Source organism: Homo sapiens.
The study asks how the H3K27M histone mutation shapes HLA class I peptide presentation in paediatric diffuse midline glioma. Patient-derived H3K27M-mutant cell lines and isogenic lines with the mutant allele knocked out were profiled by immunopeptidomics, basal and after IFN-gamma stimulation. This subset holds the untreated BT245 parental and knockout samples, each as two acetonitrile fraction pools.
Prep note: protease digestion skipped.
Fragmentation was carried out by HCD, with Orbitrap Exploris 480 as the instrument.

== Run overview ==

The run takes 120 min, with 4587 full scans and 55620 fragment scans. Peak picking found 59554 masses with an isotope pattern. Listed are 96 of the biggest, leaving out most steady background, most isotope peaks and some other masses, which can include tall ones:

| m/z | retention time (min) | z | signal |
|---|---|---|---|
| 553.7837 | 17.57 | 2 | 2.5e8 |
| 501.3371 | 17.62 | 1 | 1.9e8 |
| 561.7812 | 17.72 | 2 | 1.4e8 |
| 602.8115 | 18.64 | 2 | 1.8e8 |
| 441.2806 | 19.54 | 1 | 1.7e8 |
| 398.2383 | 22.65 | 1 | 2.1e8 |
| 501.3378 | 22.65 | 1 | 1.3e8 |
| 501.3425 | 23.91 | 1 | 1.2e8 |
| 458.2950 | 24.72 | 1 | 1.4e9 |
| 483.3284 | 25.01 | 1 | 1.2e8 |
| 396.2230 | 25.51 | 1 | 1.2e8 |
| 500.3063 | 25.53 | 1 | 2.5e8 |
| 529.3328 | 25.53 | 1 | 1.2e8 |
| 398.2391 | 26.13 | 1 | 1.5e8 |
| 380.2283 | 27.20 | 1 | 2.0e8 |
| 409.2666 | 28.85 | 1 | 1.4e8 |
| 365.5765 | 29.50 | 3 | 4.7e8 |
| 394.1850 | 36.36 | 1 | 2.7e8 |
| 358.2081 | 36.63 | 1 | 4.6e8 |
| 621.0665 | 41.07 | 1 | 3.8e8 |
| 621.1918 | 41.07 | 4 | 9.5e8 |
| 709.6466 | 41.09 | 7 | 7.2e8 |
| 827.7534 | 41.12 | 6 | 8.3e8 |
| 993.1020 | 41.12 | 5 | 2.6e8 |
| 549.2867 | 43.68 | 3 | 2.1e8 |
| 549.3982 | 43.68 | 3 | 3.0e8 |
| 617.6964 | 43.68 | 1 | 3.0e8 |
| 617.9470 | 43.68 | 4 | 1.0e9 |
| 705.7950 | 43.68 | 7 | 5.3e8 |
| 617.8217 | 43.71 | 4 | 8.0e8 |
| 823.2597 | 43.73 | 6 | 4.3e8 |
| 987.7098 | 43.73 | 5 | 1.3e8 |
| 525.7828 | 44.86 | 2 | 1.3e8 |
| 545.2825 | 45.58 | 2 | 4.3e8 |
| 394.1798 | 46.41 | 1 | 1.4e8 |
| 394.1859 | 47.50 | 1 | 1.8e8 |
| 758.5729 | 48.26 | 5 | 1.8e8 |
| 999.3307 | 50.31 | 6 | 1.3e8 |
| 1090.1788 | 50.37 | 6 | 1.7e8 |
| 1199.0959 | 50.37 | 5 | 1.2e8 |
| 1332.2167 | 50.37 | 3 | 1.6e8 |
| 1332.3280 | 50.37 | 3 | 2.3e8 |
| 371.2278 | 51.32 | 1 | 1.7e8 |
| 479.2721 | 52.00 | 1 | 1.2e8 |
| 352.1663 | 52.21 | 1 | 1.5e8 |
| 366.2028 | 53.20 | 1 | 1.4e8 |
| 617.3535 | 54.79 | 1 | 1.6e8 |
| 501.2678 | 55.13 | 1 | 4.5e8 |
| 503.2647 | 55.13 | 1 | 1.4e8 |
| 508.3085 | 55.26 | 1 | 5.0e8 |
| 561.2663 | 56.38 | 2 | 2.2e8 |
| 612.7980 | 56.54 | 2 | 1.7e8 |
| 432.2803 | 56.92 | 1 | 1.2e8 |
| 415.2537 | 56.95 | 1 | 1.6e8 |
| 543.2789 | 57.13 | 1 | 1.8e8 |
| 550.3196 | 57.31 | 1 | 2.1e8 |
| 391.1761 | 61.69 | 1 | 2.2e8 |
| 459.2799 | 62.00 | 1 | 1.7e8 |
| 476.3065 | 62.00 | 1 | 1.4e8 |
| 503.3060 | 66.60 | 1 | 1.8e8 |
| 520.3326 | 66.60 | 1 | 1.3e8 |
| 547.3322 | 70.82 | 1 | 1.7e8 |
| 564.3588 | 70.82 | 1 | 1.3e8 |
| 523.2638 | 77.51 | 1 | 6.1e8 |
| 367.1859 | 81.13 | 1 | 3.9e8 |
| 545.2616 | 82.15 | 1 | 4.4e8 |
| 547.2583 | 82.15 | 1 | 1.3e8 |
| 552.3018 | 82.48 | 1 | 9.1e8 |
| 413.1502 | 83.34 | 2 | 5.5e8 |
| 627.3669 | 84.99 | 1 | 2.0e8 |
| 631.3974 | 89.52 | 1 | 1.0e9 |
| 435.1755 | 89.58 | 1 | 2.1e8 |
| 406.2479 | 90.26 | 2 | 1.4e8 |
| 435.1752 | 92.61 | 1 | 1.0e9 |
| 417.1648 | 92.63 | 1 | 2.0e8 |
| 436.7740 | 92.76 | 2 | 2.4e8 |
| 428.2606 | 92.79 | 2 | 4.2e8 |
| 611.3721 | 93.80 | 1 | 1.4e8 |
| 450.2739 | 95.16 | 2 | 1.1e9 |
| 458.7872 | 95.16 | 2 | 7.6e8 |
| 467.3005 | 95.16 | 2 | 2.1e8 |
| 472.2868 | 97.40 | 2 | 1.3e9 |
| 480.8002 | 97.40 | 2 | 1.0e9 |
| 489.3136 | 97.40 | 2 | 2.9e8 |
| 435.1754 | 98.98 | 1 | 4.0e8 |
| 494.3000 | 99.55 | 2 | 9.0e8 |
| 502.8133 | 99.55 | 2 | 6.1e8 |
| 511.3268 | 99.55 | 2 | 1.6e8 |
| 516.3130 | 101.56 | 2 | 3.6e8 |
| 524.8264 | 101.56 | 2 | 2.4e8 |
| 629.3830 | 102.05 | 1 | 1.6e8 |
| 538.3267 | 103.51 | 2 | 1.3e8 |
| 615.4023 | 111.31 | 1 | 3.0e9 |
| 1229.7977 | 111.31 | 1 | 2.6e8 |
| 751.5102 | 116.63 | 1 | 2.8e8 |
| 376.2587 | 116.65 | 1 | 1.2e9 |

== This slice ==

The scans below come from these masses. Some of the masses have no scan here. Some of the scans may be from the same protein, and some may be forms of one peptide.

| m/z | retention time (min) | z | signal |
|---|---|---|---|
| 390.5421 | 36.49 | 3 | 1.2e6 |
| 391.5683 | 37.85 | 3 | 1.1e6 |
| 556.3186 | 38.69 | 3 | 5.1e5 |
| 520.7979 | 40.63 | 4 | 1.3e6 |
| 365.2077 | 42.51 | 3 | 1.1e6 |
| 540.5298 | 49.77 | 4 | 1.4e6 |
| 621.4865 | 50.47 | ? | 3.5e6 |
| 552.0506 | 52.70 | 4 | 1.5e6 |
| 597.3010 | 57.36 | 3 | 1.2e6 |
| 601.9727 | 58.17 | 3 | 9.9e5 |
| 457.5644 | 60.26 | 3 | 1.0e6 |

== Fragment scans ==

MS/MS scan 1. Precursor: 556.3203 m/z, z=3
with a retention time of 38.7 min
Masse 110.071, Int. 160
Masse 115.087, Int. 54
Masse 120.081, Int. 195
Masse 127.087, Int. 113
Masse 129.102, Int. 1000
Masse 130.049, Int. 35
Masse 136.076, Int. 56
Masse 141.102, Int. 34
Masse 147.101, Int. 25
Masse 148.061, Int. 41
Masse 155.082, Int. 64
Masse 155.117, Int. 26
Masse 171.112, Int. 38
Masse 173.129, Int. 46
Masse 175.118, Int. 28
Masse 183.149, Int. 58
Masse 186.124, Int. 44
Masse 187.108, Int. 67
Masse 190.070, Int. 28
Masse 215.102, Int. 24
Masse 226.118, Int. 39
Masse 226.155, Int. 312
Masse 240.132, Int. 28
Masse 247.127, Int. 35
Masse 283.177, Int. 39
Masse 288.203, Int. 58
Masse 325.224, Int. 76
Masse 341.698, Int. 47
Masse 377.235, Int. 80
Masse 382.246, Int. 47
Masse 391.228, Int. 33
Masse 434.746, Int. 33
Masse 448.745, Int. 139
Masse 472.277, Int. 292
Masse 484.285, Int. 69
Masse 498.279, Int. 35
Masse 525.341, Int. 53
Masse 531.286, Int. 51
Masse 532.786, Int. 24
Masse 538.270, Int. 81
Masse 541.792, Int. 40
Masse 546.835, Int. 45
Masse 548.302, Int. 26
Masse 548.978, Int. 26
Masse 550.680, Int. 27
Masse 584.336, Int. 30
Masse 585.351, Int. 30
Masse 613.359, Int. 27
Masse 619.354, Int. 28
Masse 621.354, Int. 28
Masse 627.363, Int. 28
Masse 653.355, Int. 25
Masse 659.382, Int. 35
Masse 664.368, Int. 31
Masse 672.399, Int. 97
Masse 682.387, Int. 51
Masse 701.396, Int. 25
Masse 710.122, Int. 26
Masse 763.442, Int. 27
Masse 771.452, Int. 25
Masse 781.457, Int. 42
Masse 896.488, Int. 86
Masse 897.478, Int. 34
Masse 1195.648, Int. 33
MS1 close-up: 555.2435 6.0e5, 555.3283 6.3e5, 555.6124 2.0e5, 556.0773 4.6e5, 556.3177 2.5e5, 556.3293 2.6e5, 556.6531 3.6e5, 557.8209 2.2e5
Matched peaks:
148.061 → y_1
247.127 → y_2
472.277 → y_4
585.351 → y_5
672.399 → y_6
771.452 → y_7
155.082 → b_2
283.177 → b_3
382.246 → b_4
682.387 → b_7
341.698 → b_7^2+
781.457 → b_8
391.228 → b_8^2+
896.488 → b_9
448.745 → b_9^2+
498.279 → b_10^2+
541.792 → b_11^2+
1195.648 → b_12
130.049 → y_1-H2O
377.235 → y_7-H2O^2+
434.746 → y_8-H2O^2+
484.285 → y_9-H2O^2+
664.368 → b_7-H2O
763.442 → b_8-H2O
532.786 → b_11-H2O^2+
127.087 → a_2
325.224 → int. PKV
Leading candidate: GPKVKGDVDVSLPKVE (very strong)
Source protein: Neuroblast differentiation-associated protein AHNAK (AHNAK, Q09666)

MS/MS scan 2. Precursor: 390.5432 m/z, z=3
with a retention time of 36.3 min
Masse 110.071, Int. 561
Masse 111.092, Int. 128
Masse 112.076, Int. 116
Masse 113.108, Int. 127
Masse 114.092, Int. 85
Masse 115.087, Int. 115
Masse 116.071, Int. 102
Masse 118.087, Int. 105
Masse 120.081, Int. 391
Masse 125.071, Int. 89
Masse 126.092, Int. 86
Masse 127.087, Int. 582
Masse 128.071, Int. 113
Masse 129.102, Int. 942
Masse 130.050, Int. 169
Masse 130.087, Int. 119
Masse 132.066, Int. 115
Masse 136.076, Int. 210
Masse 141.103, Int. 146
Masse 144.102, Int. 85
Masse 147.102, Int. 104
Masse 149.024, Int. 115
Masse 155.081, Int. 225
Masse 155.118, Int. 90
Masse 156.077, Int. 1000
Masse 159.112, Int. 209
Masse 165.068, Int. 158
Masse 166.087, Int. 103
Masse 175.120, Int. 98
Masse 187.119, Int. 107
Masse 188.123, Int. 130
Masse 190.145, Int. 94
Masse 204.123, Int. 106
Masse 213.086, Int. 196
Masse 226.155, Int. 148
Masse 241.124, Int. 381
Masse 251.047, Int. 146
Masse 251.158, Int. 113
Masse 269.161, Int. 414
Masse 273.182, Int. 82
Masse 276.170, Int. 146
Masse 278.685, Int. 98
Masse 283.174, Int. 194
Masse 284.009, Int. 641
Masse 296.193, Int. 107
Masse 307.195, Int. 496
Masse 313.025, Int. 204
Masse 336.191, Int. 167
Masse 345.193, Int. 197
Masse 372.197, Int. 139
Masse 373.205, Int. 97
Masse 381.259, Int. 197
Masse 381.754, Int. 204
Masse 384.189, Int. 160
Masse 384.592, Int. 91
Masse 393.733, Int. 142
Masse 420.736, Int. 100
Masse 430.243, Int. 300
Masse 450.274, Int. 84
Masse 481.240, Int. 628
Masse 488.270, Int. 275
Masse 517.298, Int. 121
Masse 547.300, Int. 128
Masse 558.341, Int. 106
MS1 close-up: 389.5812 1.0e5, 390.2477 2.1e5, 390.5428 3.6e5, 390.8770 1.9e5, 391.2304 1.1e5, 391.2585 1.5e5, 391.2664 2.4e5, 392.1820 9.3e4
Matched peaks:
156.077 → y_1
269.161 → y_2
384.189 → y_3
481.240 → y_4
241.124 → y_4^2+
155.081 → b_2
283.174 → b_3
430.243 → b_4
558.341 → b_5
345.193 → b_6^2+
336.191 → b_6-H2O^2+
127.087 → a_2
110.071 → H immonium
120.081 → F immonium
Leading candidate: GPKFKMPDLH (very strong)
Source protein: Neuroblast differentiation-associated protein AHNAK (AHNAK, Q09666)

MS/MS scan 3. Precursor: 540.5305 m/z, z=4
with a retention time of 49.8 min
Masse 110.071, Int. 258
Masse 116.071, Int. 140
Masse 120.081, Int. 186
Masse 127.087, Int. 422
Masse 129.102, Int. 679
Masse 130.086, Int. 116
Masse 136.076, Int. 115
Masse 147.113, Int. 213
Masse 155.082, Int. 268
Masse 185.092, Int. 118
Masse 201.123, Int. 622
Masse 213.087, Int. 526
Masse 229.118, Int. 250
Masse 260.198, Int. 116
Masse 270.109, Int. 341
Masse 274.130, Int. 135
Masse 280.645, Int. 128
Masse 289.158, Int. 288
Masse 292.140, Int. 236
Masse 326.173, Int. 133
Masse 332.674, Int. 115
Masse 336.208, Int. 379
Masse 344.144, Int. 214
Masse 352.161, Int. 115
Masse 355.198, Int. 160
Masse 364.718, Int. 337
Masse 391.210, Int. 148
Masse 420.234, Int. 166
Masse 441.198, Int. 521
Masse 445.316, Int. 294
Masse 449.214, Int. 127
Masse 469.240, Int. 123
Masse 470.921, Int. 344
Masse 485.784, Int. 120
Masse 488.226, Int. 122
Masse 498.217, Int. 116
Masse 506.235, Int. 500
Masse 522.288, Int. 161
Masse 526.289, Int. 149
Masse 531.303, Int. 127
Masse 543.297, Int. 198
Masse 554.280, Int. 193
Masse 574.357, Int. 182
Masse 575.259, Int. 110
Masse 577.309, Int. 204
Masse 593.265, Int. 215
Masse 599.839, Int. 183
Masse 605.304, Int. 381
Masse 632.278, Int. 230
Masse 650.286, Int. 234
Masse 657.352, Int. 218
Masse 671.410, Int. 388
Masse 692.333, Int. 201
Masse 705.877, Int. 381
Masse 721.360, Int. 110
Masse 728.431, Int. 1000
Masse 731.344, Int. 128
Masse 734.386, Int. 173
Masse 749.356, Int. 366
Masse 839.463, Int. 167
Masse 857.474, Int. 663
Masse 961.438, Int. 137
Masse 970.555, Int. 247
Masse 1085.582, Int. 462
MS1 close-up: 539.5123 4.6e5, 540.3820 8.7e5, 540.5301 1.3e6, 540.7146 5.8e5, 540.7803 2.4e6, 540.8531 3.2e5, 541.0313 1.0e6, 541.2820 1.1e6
Matched peaks:
147.113 → y_1
260.198 → y_2
445.316 → y_4
574.357 → y_5
671.410 → y_6
336.208 → y_6^2+
728.431 → y_7
364.718 → y_7^2+
857.474 → y_8
970.555 → y_9
485.784 → y_9^2+
1085.582 → y_10
543.297 → y_10^2+
599.839 → y_11^2+
657.352 → y_12^2+
705.877 → y_13^2+
470.921 → y_13^3+
734.386 → y_14^2+
155.082 → b_2
292.140 → b_3
391.210 → b_4
506.235 → b_5
605.304 → b_6
692.333 → b_7
749.356 → b_8
961.438 → b_10
129.102 → y_1-H2O
130.086 → y_1-NH3
839.463 → y_8-H2O
420.234 → y_8-H2O^2+
274.130 → b_3-H2O
488.226 → b_5-H2O
731.344 → b_8-H2O
127.087 → a_2
577.309 → a_6
721.360 → a_8
185.092 → int. PD-CO
201.123 → int. DI-CO
213.087 → int. PD
229.118 → int. DI
270.109 → int. GPD
326.173 → int. PDI
344.144 → int. DID
352.161 → int. HVD
441.198 → int. PDID
449.214 → int. PHVD
554.280 → int. PDIDI
110.071 → H immonium
Leading candidate: GPHVDVSGPDIDIEGPEGKLK (very strong)
Source protein: Neuroblast differentiation-associated protein AHNAK (AHNAK, Q09666)

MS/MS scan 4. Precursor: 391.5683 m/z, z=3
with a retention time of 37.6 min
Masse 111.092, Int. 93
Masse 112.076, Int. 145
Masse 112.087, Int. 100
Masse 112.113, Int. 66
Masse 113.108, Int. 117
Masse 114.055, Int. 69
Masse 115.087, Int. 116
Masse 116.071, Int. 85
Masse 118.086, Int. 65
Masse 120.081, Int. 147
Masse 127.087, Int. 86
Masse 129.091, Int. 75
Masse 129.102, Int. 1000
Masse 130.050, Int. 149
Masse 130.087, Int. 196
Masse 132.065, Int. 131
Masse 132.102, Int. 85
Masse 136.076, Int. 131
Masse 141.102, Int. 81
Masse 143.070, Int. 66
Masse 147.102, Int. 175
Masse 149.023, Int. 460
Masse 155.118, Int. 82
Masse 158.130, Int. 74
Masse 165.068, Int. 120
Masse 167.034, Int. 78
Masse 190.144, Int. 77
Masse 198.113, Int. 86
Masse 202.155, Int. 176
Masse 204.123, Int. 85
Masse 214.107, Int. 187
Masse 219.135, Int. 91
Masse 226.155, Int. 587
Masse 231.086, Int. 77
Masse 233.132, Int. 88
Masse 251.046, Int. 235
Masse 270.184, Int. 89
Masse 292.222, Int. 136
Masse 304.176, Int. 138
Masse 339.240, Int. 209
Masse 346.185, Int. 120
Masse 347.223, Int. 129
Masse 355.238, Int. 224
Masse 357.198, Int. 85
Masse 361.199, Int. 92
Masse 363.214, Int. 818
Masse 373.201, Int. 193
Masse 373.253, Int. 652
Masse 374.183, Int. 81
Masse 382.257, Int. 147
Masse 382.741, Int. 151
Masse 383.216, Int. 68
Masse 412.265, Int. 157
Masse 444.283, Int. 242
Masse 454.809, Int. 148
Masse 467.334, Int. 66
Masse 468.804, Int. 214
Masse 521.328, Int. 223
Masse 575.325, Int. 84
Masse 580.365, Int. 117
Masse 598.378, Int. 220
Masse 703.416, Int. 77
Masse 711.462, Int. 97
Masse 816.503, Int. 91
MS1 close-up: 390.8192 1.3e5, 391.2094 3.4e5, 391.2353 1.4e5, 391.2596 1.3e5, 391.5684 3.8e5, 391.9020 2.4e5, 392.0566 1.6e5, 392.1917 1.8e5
Matched peaks:
219.135 → y_2
347.223 → y_3
444.283 → y_4
575.325 → y_5
703.416 → y_6
816.503 → y_7
521.328 → y_9^2+
357.198 → b_3
598.378 → b_5
580.365 → b_5-H2O
Leading candidate: MPKIKMPKIS (moderate); else PKIKMPKISM (very weak)
More than one sequence is compatible with the scan.
Source protein: Neuroblast differentiation-associated protein AHNAK (AHNAK, Q09666), if the peptide is right

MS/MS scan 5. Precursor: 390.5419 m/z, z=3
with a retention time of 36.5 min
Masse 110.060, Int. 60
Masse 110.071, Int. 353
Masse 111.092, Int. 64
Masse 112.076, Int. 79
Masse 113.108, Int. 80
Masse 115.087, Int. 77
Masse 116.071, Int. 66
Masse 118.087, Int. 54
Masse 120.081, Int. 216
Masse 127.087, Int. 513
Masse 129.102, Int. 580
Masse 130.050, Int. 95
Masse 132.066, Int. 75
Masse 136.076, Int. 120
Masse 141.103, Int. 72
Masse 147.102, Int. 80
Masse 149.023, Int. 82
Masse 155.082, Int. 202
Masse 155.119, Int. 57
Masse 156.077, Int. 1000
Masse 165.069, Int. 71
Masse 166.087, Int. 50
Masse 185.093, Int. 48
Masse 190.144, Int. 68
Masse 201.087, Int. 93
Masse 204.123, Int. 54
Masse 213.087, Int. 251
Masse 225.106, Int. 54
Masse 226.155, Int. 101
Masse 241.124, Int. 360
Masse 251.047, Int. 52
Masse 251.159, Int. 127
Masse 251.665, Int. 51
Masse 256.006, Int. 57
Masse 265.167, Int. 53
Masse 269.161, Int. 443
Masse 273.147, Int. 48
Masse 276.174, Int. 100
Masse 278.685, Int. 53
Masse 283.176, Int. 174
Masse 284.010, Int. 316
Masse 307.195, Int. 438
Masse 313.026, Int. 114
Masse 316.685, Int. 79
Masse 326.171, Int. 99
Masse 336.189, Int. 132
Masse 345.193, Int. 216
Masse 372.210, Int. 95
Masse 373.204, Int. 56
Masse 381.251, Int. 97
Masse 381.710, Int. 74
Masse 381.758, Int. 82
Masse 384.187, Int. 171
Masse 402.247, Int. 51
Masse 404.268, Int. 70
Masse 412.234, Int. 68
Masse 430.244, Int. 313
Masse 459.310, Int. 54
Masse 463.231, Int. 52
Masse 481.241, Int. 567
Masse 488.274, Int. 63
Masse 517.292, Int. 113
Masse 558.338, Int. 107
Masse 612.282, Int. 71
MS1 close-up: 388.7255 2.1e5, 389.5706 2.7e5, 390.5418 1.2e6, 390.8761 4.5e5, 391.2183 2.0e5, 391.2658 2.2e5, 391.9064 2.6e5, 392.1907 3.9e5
The same precursor as scan 2 and at about the same time. Recurring here: scan 2's b_4, b_5, b_6^2+, y_1, y_2, y_3, y_4 and y_4^2+.
Matched peaks:
156.077 → y_1
269.161 → y_2
384.187 → y_3
481.241 → y_4
241.124 → y_4^2+
612.282 → y_5
155.082 → b_2
283.176 → b_3
430.244 → b_4
558.338 → b_5
345.193 → b_6^2+
463.231 → y_4-H2O
265.167 → b_3-H2O
412.234 → b_4-H2O
336.189 → b_6-H2O^2+
127.087 → a_2
402.247 → a_4
185.093 → int. PD-CO
213.087 → int. PD
226.155 → int. PK
326.171 → int. PDL
404.268 → int. KFK
110.071 → H immonium
120.081 → F immonium
Leading candidate: GPKFKMPDLH (very strong)
Source protein: Neuroblast differentiation-associated protein AHNAK (AHNAK, Q09666)

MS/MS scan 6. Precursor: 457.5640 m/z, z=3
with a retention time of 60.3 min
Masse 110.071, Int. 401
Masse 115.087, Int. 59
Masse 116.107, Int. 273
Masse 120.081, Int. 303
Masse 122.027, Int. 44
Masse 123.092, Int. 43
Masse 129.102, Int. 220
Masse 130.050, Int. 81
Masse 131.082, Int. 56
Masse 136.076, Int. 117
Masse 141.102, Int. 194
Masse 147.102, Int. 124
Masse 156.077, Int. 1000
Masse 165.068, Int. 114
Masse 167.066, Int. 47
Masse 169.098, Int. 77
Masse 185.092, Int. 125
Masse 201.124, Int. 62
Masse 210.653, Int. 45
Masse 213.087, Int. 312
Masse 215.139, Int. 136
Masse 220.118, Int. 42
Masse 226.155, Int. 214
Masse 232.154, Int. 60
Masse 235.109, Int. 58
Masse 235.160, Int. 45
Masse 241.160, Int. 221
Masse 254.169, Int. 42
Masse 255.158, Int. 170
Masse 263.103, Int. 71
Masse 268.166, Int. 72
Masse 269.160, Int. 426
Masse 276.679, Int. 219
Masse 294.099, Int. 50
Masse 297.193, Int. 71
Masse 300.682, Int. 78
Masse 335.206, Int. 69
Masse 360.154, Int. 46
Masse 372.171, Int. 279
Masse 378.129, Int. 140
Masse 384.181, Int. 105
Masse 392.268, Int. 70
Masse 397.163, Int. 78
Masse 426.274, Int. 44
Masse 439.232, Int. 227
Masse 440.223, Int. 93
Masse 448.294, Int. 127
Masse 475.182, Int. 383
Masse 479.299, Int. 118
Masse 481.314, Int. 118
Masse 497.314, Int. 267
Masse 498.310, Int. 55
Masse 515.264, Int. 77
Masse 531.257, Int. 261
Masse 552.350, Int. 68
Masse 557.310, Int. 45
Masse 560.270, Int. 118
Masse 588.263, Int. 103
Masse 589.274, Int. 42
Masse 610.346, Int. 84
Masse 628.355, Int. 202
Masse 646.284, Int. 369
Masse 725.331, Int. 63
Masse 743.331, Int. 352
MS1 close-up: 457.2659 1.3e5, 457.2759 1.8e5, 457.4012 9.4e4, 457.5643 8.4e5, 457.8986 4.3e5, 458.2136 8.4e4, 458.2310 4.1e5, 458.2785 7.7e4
Matched peaks:
156.077 → y_1
269.160 → y_2
384.181 → y_3
531.257 → y_4
646.284 → y_5
743.331 → y_6
372.171 → y_6^2+
169.098 → b_2
297.193 → b_3
497.314 → b_5
628.355 → b_6
725.331 → y_6-H2O
392.268 → b_4-H2O
479.299 → b_5-H2O
610.346 → b_6-H2O
141.102 → a_2
185.092 → int. PD-CO
201.124 → int. IS
213.087 → int. PD
226.155 → int. PK
235.109 → int. DF-CO
263.103 → int. DF
360.154 → int. PDF
378.129 → int. DFD
426.274 → int. PKIS
475.182 → int. PDFD
557.310 → int. PKISM
588.263 → int. PDFDL
110.071 → H immonium
120.081 → F immonium
Leading candidate: APKISMPDFDLH (very strong)
Source protein: Neuroblast differentiation-associated protein AHNAK (AHNAK, Q09666)

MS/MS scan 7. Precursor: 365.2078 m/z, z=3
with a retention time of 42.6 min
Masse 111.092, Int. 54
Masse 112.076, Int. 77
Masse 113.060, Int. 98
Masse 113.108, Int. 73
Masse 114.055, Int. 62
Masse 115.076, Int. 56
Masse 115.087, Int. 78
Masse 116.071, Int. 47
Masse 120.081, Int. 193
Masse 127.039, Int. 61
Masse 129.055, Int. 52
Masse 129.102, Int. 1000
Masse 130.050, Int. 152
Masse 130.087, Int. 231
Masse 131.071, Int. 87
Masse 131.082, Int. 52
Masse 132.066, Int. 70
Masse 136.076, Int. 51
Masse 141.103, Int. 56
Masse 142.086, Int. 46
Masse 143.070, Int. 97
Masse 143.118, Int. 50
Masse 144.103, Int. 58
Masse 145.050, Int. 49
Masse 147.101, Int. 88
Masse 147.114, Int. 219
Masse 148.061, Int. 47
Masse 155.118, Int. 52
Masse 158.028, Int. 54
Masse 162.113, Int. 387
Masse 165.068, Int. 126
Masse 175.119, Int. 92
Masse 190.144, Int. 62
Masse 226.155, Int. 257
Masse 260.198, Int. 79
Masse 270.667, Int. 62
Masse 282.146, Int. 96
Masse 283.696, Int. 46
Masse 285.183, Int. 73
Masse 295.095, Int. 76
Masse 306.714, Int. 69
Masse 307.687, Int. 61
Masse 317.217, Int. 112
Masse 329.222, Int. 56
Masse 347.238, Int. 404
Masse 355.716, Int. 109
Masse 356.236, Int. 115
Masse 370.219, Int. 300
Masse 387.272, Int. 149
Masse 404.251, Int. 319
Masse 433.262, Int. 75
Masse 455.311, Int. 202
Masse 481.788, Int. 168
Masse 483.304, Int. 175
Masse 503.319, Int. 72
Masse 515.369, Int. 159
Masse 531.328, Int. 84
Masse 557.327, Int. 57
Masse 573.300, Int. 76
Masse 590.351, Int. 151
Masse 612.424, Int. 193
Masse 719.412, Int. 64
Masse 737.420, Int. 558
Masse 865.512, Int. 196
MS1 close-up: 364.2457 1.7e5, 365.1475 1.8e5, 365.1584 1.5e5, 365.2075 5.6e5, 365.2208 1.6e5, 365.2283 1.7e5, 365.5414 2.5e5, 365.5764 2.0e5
Matched peaks:
147.114 → y_1
260.198 → y_2
317.217 → y_3
404.251 → y_4
503.319 → y_5
590.351 → y_6
737.420 → y_7
865.512 → y_8
433.262 → y_8^2+
481.788 → y_9^2+
129.102 → y_1-H2O
130.087 → y_1-NH3
719.412 → y_7-H2O
120.081 → F immonium
Leading candidate: MPKFSVSGLK (very strong)
Source protein: Neuroblast differentiation-associated protein AHNAK (AHNAK, Q09666)

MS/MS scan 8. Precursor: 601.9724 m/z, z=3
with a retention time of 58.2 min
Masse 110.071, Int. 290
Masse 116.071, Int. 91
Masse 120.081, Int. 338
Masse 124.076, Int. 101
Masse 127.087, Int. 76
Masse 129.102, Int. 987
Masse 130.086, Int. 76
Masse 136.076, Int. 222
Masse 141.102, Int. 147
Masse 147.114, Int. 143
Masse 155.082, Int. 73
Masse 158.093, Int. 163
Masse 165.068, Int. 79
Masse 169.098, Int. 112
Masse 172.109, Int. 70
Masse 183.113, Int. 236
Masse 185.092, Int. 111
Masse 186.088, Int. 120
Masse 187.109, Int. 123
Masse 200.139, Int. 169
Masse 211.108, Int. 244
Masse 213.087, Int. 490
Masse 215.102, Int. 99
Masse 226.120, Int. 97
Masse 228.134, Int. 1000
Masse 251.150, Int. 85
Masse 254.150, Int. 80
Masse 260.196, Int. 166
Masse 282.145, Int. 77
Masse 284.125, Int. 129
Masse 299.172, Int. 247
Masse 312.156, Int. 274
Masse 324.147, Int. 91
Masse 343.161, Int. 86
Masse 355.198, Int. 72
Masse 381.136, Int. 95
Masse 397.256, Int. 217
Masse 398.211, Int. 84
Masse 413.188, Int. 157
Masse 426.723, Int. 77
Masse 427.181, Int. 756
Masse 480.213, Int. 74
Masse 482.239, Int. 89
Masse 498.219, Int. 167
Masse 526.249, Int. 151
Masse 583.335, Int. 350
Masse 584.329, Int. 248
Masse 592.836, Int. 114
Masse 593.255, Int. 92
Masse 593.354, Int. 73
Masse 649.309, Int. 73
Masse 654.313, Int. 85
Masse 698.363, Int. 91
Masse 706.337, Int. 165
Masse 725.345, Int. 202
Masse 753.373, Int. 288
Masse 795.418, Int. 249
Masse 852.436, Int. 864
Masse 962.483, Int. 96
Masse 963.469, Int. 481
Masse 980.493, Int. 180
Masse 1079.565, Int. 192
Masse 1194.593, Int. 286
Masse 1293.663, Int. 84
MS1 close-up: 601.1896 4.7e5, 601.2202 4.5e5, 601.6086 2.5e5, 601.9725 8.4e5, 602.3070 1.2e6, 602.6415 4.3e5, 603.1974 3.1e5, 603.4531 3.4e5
Matched peaks:
147.114 → y_1
260.196 → y_2
397.256 → y_3
583.335 → y_4
698.363 → y_5
795.418 → y_6
398.211 → y_6^2+
852.436 → y_7
426.723 → y_7^2+
980.493 → y_8
1079.565 → y_9
1194.593 → y_10
1293.663 → y_11
753.373 → y_13^2+
228.134 → b_2
299.172 → b_3
725.345 → b_7
129.102 → y_1-H2O
130.086 → y_1-NH3
962.483 → y_8-H2O
963.469 → y_8-NH3
482.239 → y_8-NH3^2+
211.108 → b_2-NH3
282.145 → b_3-NH3
200.139 → a_2
127.087 → int. GP-CO
141.102 → int. AP-CO
155.082 → int. GP
158.093 → int. NA-CO
169.098 → int. AP
185.092 → int. PD-CO
186.088 → int. NA
187.109 → int. DV-CO
213.087 → int. PD
215.102 → int. DV
251.150 → int. HL
284.125 → int. APD
312.156 → int. PDV
324.147 → int. WH
343.161 → int. DVQ
427.181 → int. PDVD
526.249 → int. PDVDV
649.309 → int. PDWHL
654.313 → int. PDVDVQ
110.071 → H immonium
Leading candidate: INAPDVDVQGPDWHLK (very strong)
Source protein: Neuroblast differentiation-associated protein AHNAK (AHNAK, Q09666)

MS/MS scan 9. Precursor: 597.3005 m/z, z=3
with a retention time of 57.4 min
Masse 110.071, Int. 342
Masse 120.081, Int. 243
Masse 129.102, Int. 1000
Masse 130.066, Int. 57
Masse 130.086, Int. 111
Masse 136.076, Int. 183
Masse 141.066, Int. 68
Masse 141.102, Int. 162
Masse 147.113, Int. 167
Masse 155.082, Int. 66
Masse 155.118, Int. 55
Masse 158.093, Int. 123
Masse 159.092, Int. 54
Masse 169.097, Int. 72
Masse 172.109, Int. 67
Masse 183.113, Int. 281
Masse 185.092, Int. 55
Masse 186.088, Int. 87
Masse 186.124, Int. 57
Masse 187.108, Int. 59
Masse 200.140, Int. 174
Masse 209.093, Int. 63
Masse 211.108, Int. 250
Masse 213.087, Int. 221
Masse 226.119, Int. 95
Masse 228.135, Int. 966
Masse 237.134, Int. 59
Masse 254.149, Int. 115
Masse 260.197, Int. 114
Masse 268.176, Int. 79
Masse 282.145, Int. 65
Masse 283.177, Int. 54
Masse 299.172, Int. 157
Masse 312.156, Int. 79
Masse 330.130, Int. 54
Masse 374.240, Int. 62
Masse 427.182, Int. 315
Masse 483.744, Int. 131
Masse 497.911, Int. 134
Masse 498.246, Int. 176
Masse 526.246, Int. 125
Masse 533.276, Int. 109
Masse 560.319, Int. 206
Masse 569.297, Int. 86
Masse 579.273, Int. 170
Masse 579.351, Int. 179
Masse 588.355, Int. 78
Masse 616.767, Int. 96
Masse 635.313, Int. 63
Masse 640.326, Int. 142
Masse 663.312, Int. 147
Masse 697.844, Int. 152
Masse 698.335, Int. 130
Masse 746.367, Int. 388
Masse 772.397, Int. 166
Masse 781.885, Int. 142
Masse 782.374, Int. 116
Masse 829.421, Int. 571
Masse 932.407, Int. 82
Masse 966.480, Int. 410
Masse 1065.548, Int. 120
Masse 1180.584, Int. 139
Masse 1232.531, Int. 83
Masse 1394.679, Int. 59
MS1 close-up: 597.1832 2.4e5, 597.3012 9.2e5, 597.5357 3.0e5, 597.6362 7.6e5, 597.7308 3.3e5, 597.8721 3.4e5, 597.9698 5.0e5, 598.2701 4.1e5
Matched peaks:
147.113 → y_1
260.197 → y_2
374.240 → y_3
560.319 → y_4
772.397 → y_6
829.421 → y_7
966.480 → y_8
483.744 → y_8^2+
1065.548 → y_9
533.276 → y_9^2+
1180.584 → y_10
640.326 → y_11^2+
1394.679 → y_12
697.844 → y_12^2+
746.367 → y_13^2+
497.911 → y_13^3+
781.885 → y_14^2+
228.135 → b_2
299.172 → b_3
129.102 → y_1-H2O
130.086 → y_1-NH3
211.108 → b_2-NH3
282.145 → b_3-NH3
200.140 → a_2
141.102 → int. AP-CO
155.082 → int. GP
158.093 → int. NA-CO
169.097 → int. AP
185.092 → int. PD-CO
186.088 → int. NA
213.087 → int. PD
237.134 → int. VH
312.156 → int. PDV
330.130 → int. DVD
427.182 → int. PDVD
663.312 → int. PDVDVH
110.071 → H immonium
159.092 → W immonium
498.246 → y_13^3+ M+1
Leading candidate: LNAPDVDVHGPDWNLK (very strong)
Source protein: Neuroblast differentiation-associated protein AHNAK (AHNAK, Q09666)

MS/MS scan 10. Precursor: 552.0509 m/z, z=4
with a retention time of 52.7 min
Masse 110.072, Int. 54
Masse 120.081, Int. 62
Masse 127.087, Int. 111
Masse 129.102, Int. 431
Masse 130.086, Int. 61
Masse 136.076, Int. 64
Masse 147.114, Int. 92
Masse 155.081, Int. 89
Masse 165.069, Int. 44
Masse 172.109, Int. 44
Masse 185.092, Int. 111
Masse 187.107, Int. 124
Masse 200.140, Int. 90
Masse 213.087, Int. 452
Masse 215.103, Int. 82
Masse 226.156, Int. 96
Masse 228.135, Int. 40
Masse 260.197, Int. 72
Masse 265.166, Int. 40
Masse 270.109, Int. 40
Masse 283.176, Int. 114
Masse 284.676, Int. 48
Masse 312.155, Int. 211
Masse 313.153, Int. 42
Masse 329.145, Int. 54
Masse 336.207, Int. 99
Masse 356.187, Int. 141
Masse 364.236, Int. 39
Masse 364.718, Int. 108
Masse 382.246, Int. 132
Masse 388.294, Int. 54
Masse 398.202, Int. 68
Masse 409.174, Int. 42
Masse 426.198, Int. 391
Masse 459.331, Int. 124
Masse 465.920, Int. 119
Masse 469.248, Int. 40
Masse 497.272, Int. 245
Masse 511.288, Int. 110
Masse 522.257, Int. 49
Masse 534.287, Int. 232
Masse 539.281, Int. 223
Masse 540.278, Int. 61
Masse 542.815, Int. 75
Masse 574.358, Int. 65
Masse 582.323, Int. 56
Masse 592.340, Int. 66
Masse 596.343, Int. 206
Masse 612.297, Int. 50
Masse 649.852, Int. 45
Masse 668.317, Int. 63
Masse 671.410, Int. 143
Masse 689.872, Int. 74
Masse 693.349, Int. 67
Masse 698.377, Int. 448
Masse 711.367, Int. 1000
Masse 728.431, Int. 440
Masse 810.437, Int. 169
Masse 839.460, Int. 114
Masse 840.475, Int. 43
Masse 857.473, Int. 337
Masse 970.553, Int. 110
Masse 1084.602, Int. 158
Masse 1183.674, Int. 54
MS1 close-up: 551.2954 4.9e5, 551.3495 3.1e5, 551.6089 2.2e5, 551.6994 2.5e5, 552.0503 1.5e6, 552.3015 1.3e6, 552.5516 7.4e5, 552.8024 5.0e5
Matched peaks:
147.114 → y_1
260.197 → y_2
388.294 → y_3
459.331 → y_4
574.358 → y_5
671.410 → y_6
336.207 → y_6^2+
728.431 → y_7
364.718 → y_7^2+
857.473 → y_8
970.553 → y_9
1084.602 → y_10
1183.674 → y_11
592.340 → y_11^2+
649.852 → y_12^2+
698.377 → y_13^2+
465.920 → y_13^3+
155.081 → b_2
283.176 → b_3
382.246 → b_4
497.272 → b_5
596.343 → b_6
711.367 → b_7
356.187 → b_7^2+
810.437 → b_8
129.102 → y_1-H2O
130.086 → y_1-NH3
839.460 → y_8-H2O
534.287 → y_10-NH3^2+
689.872 → y_13-NH3^2+
265.166 → b_3-H2O
364.236 → b_4-H2O
693.349 → b_7-H2O
127.087 → a_2
185.092 → int. PD-CO
187.107 → int. VD-CO
200.140 → int. AK
213.087 → int. PD
215.103 → int. VD
226.156 → int. PK
228.135 → int. NI
270.109 → int. GPD
312.155 → int. DVP
329.145 → int. DVN
426.198 → int. PDVN
539.281 → int. PDVNI
Leading candidate: GPKVDVDVPDVNIEGPDAKLK (very strong)
Source protein: Neuroblast differentiation-associated protein AHNAK (AHNAK, Q09666)

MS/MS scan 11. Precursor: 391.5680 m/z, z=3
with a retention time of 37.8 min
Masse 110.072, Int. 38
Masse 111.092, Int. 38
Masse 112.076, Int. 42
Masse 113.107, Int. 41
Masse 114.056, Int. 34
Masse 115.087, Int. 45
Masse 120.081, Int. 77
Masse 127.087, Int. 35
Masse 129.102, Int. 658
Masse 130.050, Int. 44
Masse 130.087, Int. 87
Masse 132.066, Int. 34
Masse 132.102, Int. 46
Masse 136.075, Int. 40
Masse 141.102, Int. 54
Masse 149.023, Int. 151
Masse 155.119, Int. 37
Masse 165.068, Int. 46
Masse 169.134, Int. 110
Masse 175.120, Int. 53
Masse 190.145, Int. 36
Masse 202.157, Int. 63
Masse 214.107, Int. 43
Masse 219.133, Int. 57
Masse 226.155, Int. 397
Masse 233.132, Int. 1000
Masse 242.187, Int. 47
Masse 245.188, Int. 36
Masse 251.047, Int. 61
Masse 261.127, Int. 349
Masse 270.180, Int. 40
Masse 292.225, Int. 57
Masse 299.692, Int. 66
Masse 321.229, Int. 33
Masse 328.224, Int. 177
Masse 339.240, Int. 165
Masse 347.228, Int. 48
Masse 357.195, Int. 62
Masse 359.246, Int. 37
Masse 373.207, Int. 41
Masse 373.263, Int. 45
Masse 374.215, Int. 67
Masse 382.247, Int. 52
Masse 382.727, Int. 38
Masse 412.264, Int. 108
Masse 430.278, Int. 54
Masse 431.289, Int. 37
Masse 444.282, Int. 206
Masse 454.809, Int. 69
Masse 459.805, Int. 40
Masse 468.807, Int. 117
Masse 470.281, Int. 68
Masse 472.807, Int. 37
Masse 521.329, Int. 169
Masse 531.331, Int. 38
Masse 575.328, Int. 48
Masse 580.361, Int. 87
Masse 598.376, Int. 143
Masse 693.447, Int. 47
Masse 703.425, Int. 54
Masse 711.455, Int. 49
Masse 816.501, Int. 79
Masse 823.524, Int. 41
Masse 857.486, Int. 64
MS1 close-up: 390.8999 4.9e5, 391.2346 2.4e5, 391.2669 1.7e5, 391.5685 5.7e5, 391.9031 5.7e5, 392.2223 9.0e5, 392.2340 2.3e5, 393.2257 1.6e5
Matched peaks:
219.133 → y_2
347.228 → y_3
444.282 → y_4
575.328 → y_5
703.425 → y_6
816.501 → y_7
472.807 → y_8^2+
521.329 → y_9^2+
357.195 → b_3
470.281 → b_4
598.376 → b_5
299.692 → b_5^2+
580.361 → b_5-H2O
Leading candidate: MPKIKMPKIS (very strong)
Source protein: Neuroblast differentiation-associated protein AHNAK (AHNAK, Q09666)

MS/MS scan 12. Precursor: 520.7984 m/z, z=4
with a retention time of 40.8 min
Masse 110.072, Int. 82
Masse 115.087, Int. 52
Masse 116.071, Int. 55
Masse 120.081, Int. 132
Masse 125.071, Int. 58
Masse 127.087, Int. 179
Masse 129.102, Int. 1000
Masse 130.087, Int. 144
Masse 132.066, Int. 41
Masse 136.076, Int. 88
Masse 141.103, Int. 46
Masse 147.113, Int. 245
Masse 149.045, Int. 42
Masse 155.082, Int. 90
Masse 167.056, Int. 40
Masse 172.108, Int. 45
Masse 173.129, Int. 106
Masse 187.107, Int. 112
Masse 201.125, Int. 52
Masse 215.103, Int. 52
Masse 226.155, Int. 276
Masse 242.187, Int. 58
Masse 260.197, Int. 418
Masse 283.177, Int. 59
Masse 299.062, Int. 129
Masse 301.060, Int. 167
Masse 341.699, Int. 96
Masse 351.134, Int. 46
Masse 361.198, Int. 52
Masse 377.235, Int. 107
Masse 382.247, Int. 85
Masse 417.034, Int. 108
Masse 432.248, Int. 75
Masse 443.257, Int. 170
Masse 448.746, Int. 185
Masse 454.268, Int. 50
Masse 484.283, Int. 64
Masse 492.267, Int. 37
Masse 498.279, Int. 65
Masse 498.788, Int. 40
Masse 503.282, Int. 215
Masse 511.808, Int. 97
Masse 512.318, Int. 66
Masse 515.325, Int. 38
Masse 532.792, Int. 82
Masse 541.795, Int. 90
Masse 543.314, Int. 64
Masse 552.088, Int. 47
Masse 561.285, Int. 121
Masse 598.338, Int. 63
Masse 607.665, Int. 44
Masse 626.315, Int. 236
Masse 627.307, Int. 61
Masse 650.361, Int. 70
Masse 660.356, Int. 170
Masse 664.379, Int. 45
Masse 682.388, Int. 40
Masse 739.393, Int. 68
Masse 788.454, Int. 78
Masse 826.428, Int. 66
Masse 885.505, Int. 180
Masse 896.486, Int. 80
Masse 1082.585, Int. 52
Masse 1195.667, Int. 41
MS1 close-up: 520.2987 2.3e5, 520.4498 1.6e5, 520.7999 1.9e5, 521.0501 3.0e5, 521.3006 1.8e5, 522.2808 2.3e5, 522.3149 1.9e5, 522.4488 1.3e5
Relative to scan 1, this peptide measures about 413.23 Da heavier. The peaks in common include that scan's b_4, b_7, b_7^2+, b_9, b_9^2+, b_10^2+, b_11^2+ and b_12. Shifted by that mass: scan 1's y_1 to 561.285 (y_5 here), y_2 to 660.356 (y_6 here), y_4 to 885.505 (y_8 here).
Matched peaks:
147.113 → y_1
260.197 → y_2
432.248 → y_4
561.285 → y_5
660.356 → y_6
788.454 → y_7
885.505 → y_8
443.257 → y_8^2+
543.314 → y_10^2+
650.361 → y_12^2+
155.082 → b_2
283.177 → b_3
382.247 → b_4
682.388 → b_7
341.699 → b_7^2+
896.486 → b_9
448.746 → b_9^2+
498.279 → b_10^2+
1082.585 → b_11
541.795 → b_11^2+
1195.667 → b_12
598.338 → b_12^2+
607.665 → b_18^3+
129.102 → y_1-H2O
130.087 → y_1-NH3
242.187 → y_2-H2O
664.379 → b_7-H2O
532.792 → b_11-H2O^2+
127.087 → a_2
173.129 → int. SL-CO
187.107 → int. VS
201.125 → int. SL
215.103 → int. DV
226.155 → int. PK
454.268 → int. PKVE
626.315 → int. PKVEGD
Leading candidate: GPKVKGDVDVSLPKVEGDLK (very strong)
Source protein: Neuroblast differentiation-associated protein AHNAK (AHNAK, Q09666)

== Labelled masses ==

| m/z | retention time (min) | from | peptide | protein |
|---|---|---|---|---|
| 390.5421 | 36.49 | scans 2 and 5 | GPKFKMPDLH | AHNAK |
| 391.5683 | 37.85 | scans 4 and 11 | MPKIKMPKIS | AHNAK |
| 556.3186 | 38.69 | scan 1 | GPKVKGDVDVSLPKVE | AHNAK |
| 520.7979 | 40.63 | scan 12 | GPKVKGDVDVSLPKVEGDLK | AHNAK |
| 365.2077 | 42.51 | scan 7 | MPKFSVSGLK | AHNAK |
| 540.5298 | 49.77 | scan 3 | GPHVDVSGPDIDIEGPEGKLK | AHNAK |
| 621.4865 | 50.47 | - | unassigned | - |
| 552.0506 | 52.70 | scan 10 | GPKVDVDVPDVNIEGPDAKLK | AHNAK |
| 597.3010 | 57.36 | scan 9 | LNAPDVDVHGPDWNLK | AHNAK |
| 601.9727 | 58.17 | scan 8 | INAPDVDVQGPDWHLK | AHNAK |
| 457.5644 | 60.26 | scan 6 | APKISMPDFDLH | AHNAK |

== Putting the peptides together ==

- Scans 1, 2, 3, 5, 6, 7, 8, 9, 10, 11 and 12: 10 peptides of Neuroblast differentiation-associated protein AHNAK (AHNAK, Q09666). These scans cover residues 2417-2437, 2576-2587, 2590-2609, 2766-2775, 3134-3149, 3183-3203, 3458-3473, 3479-3488 and 4114-4123 of its 5890 residues. Scan 4 may belong here too.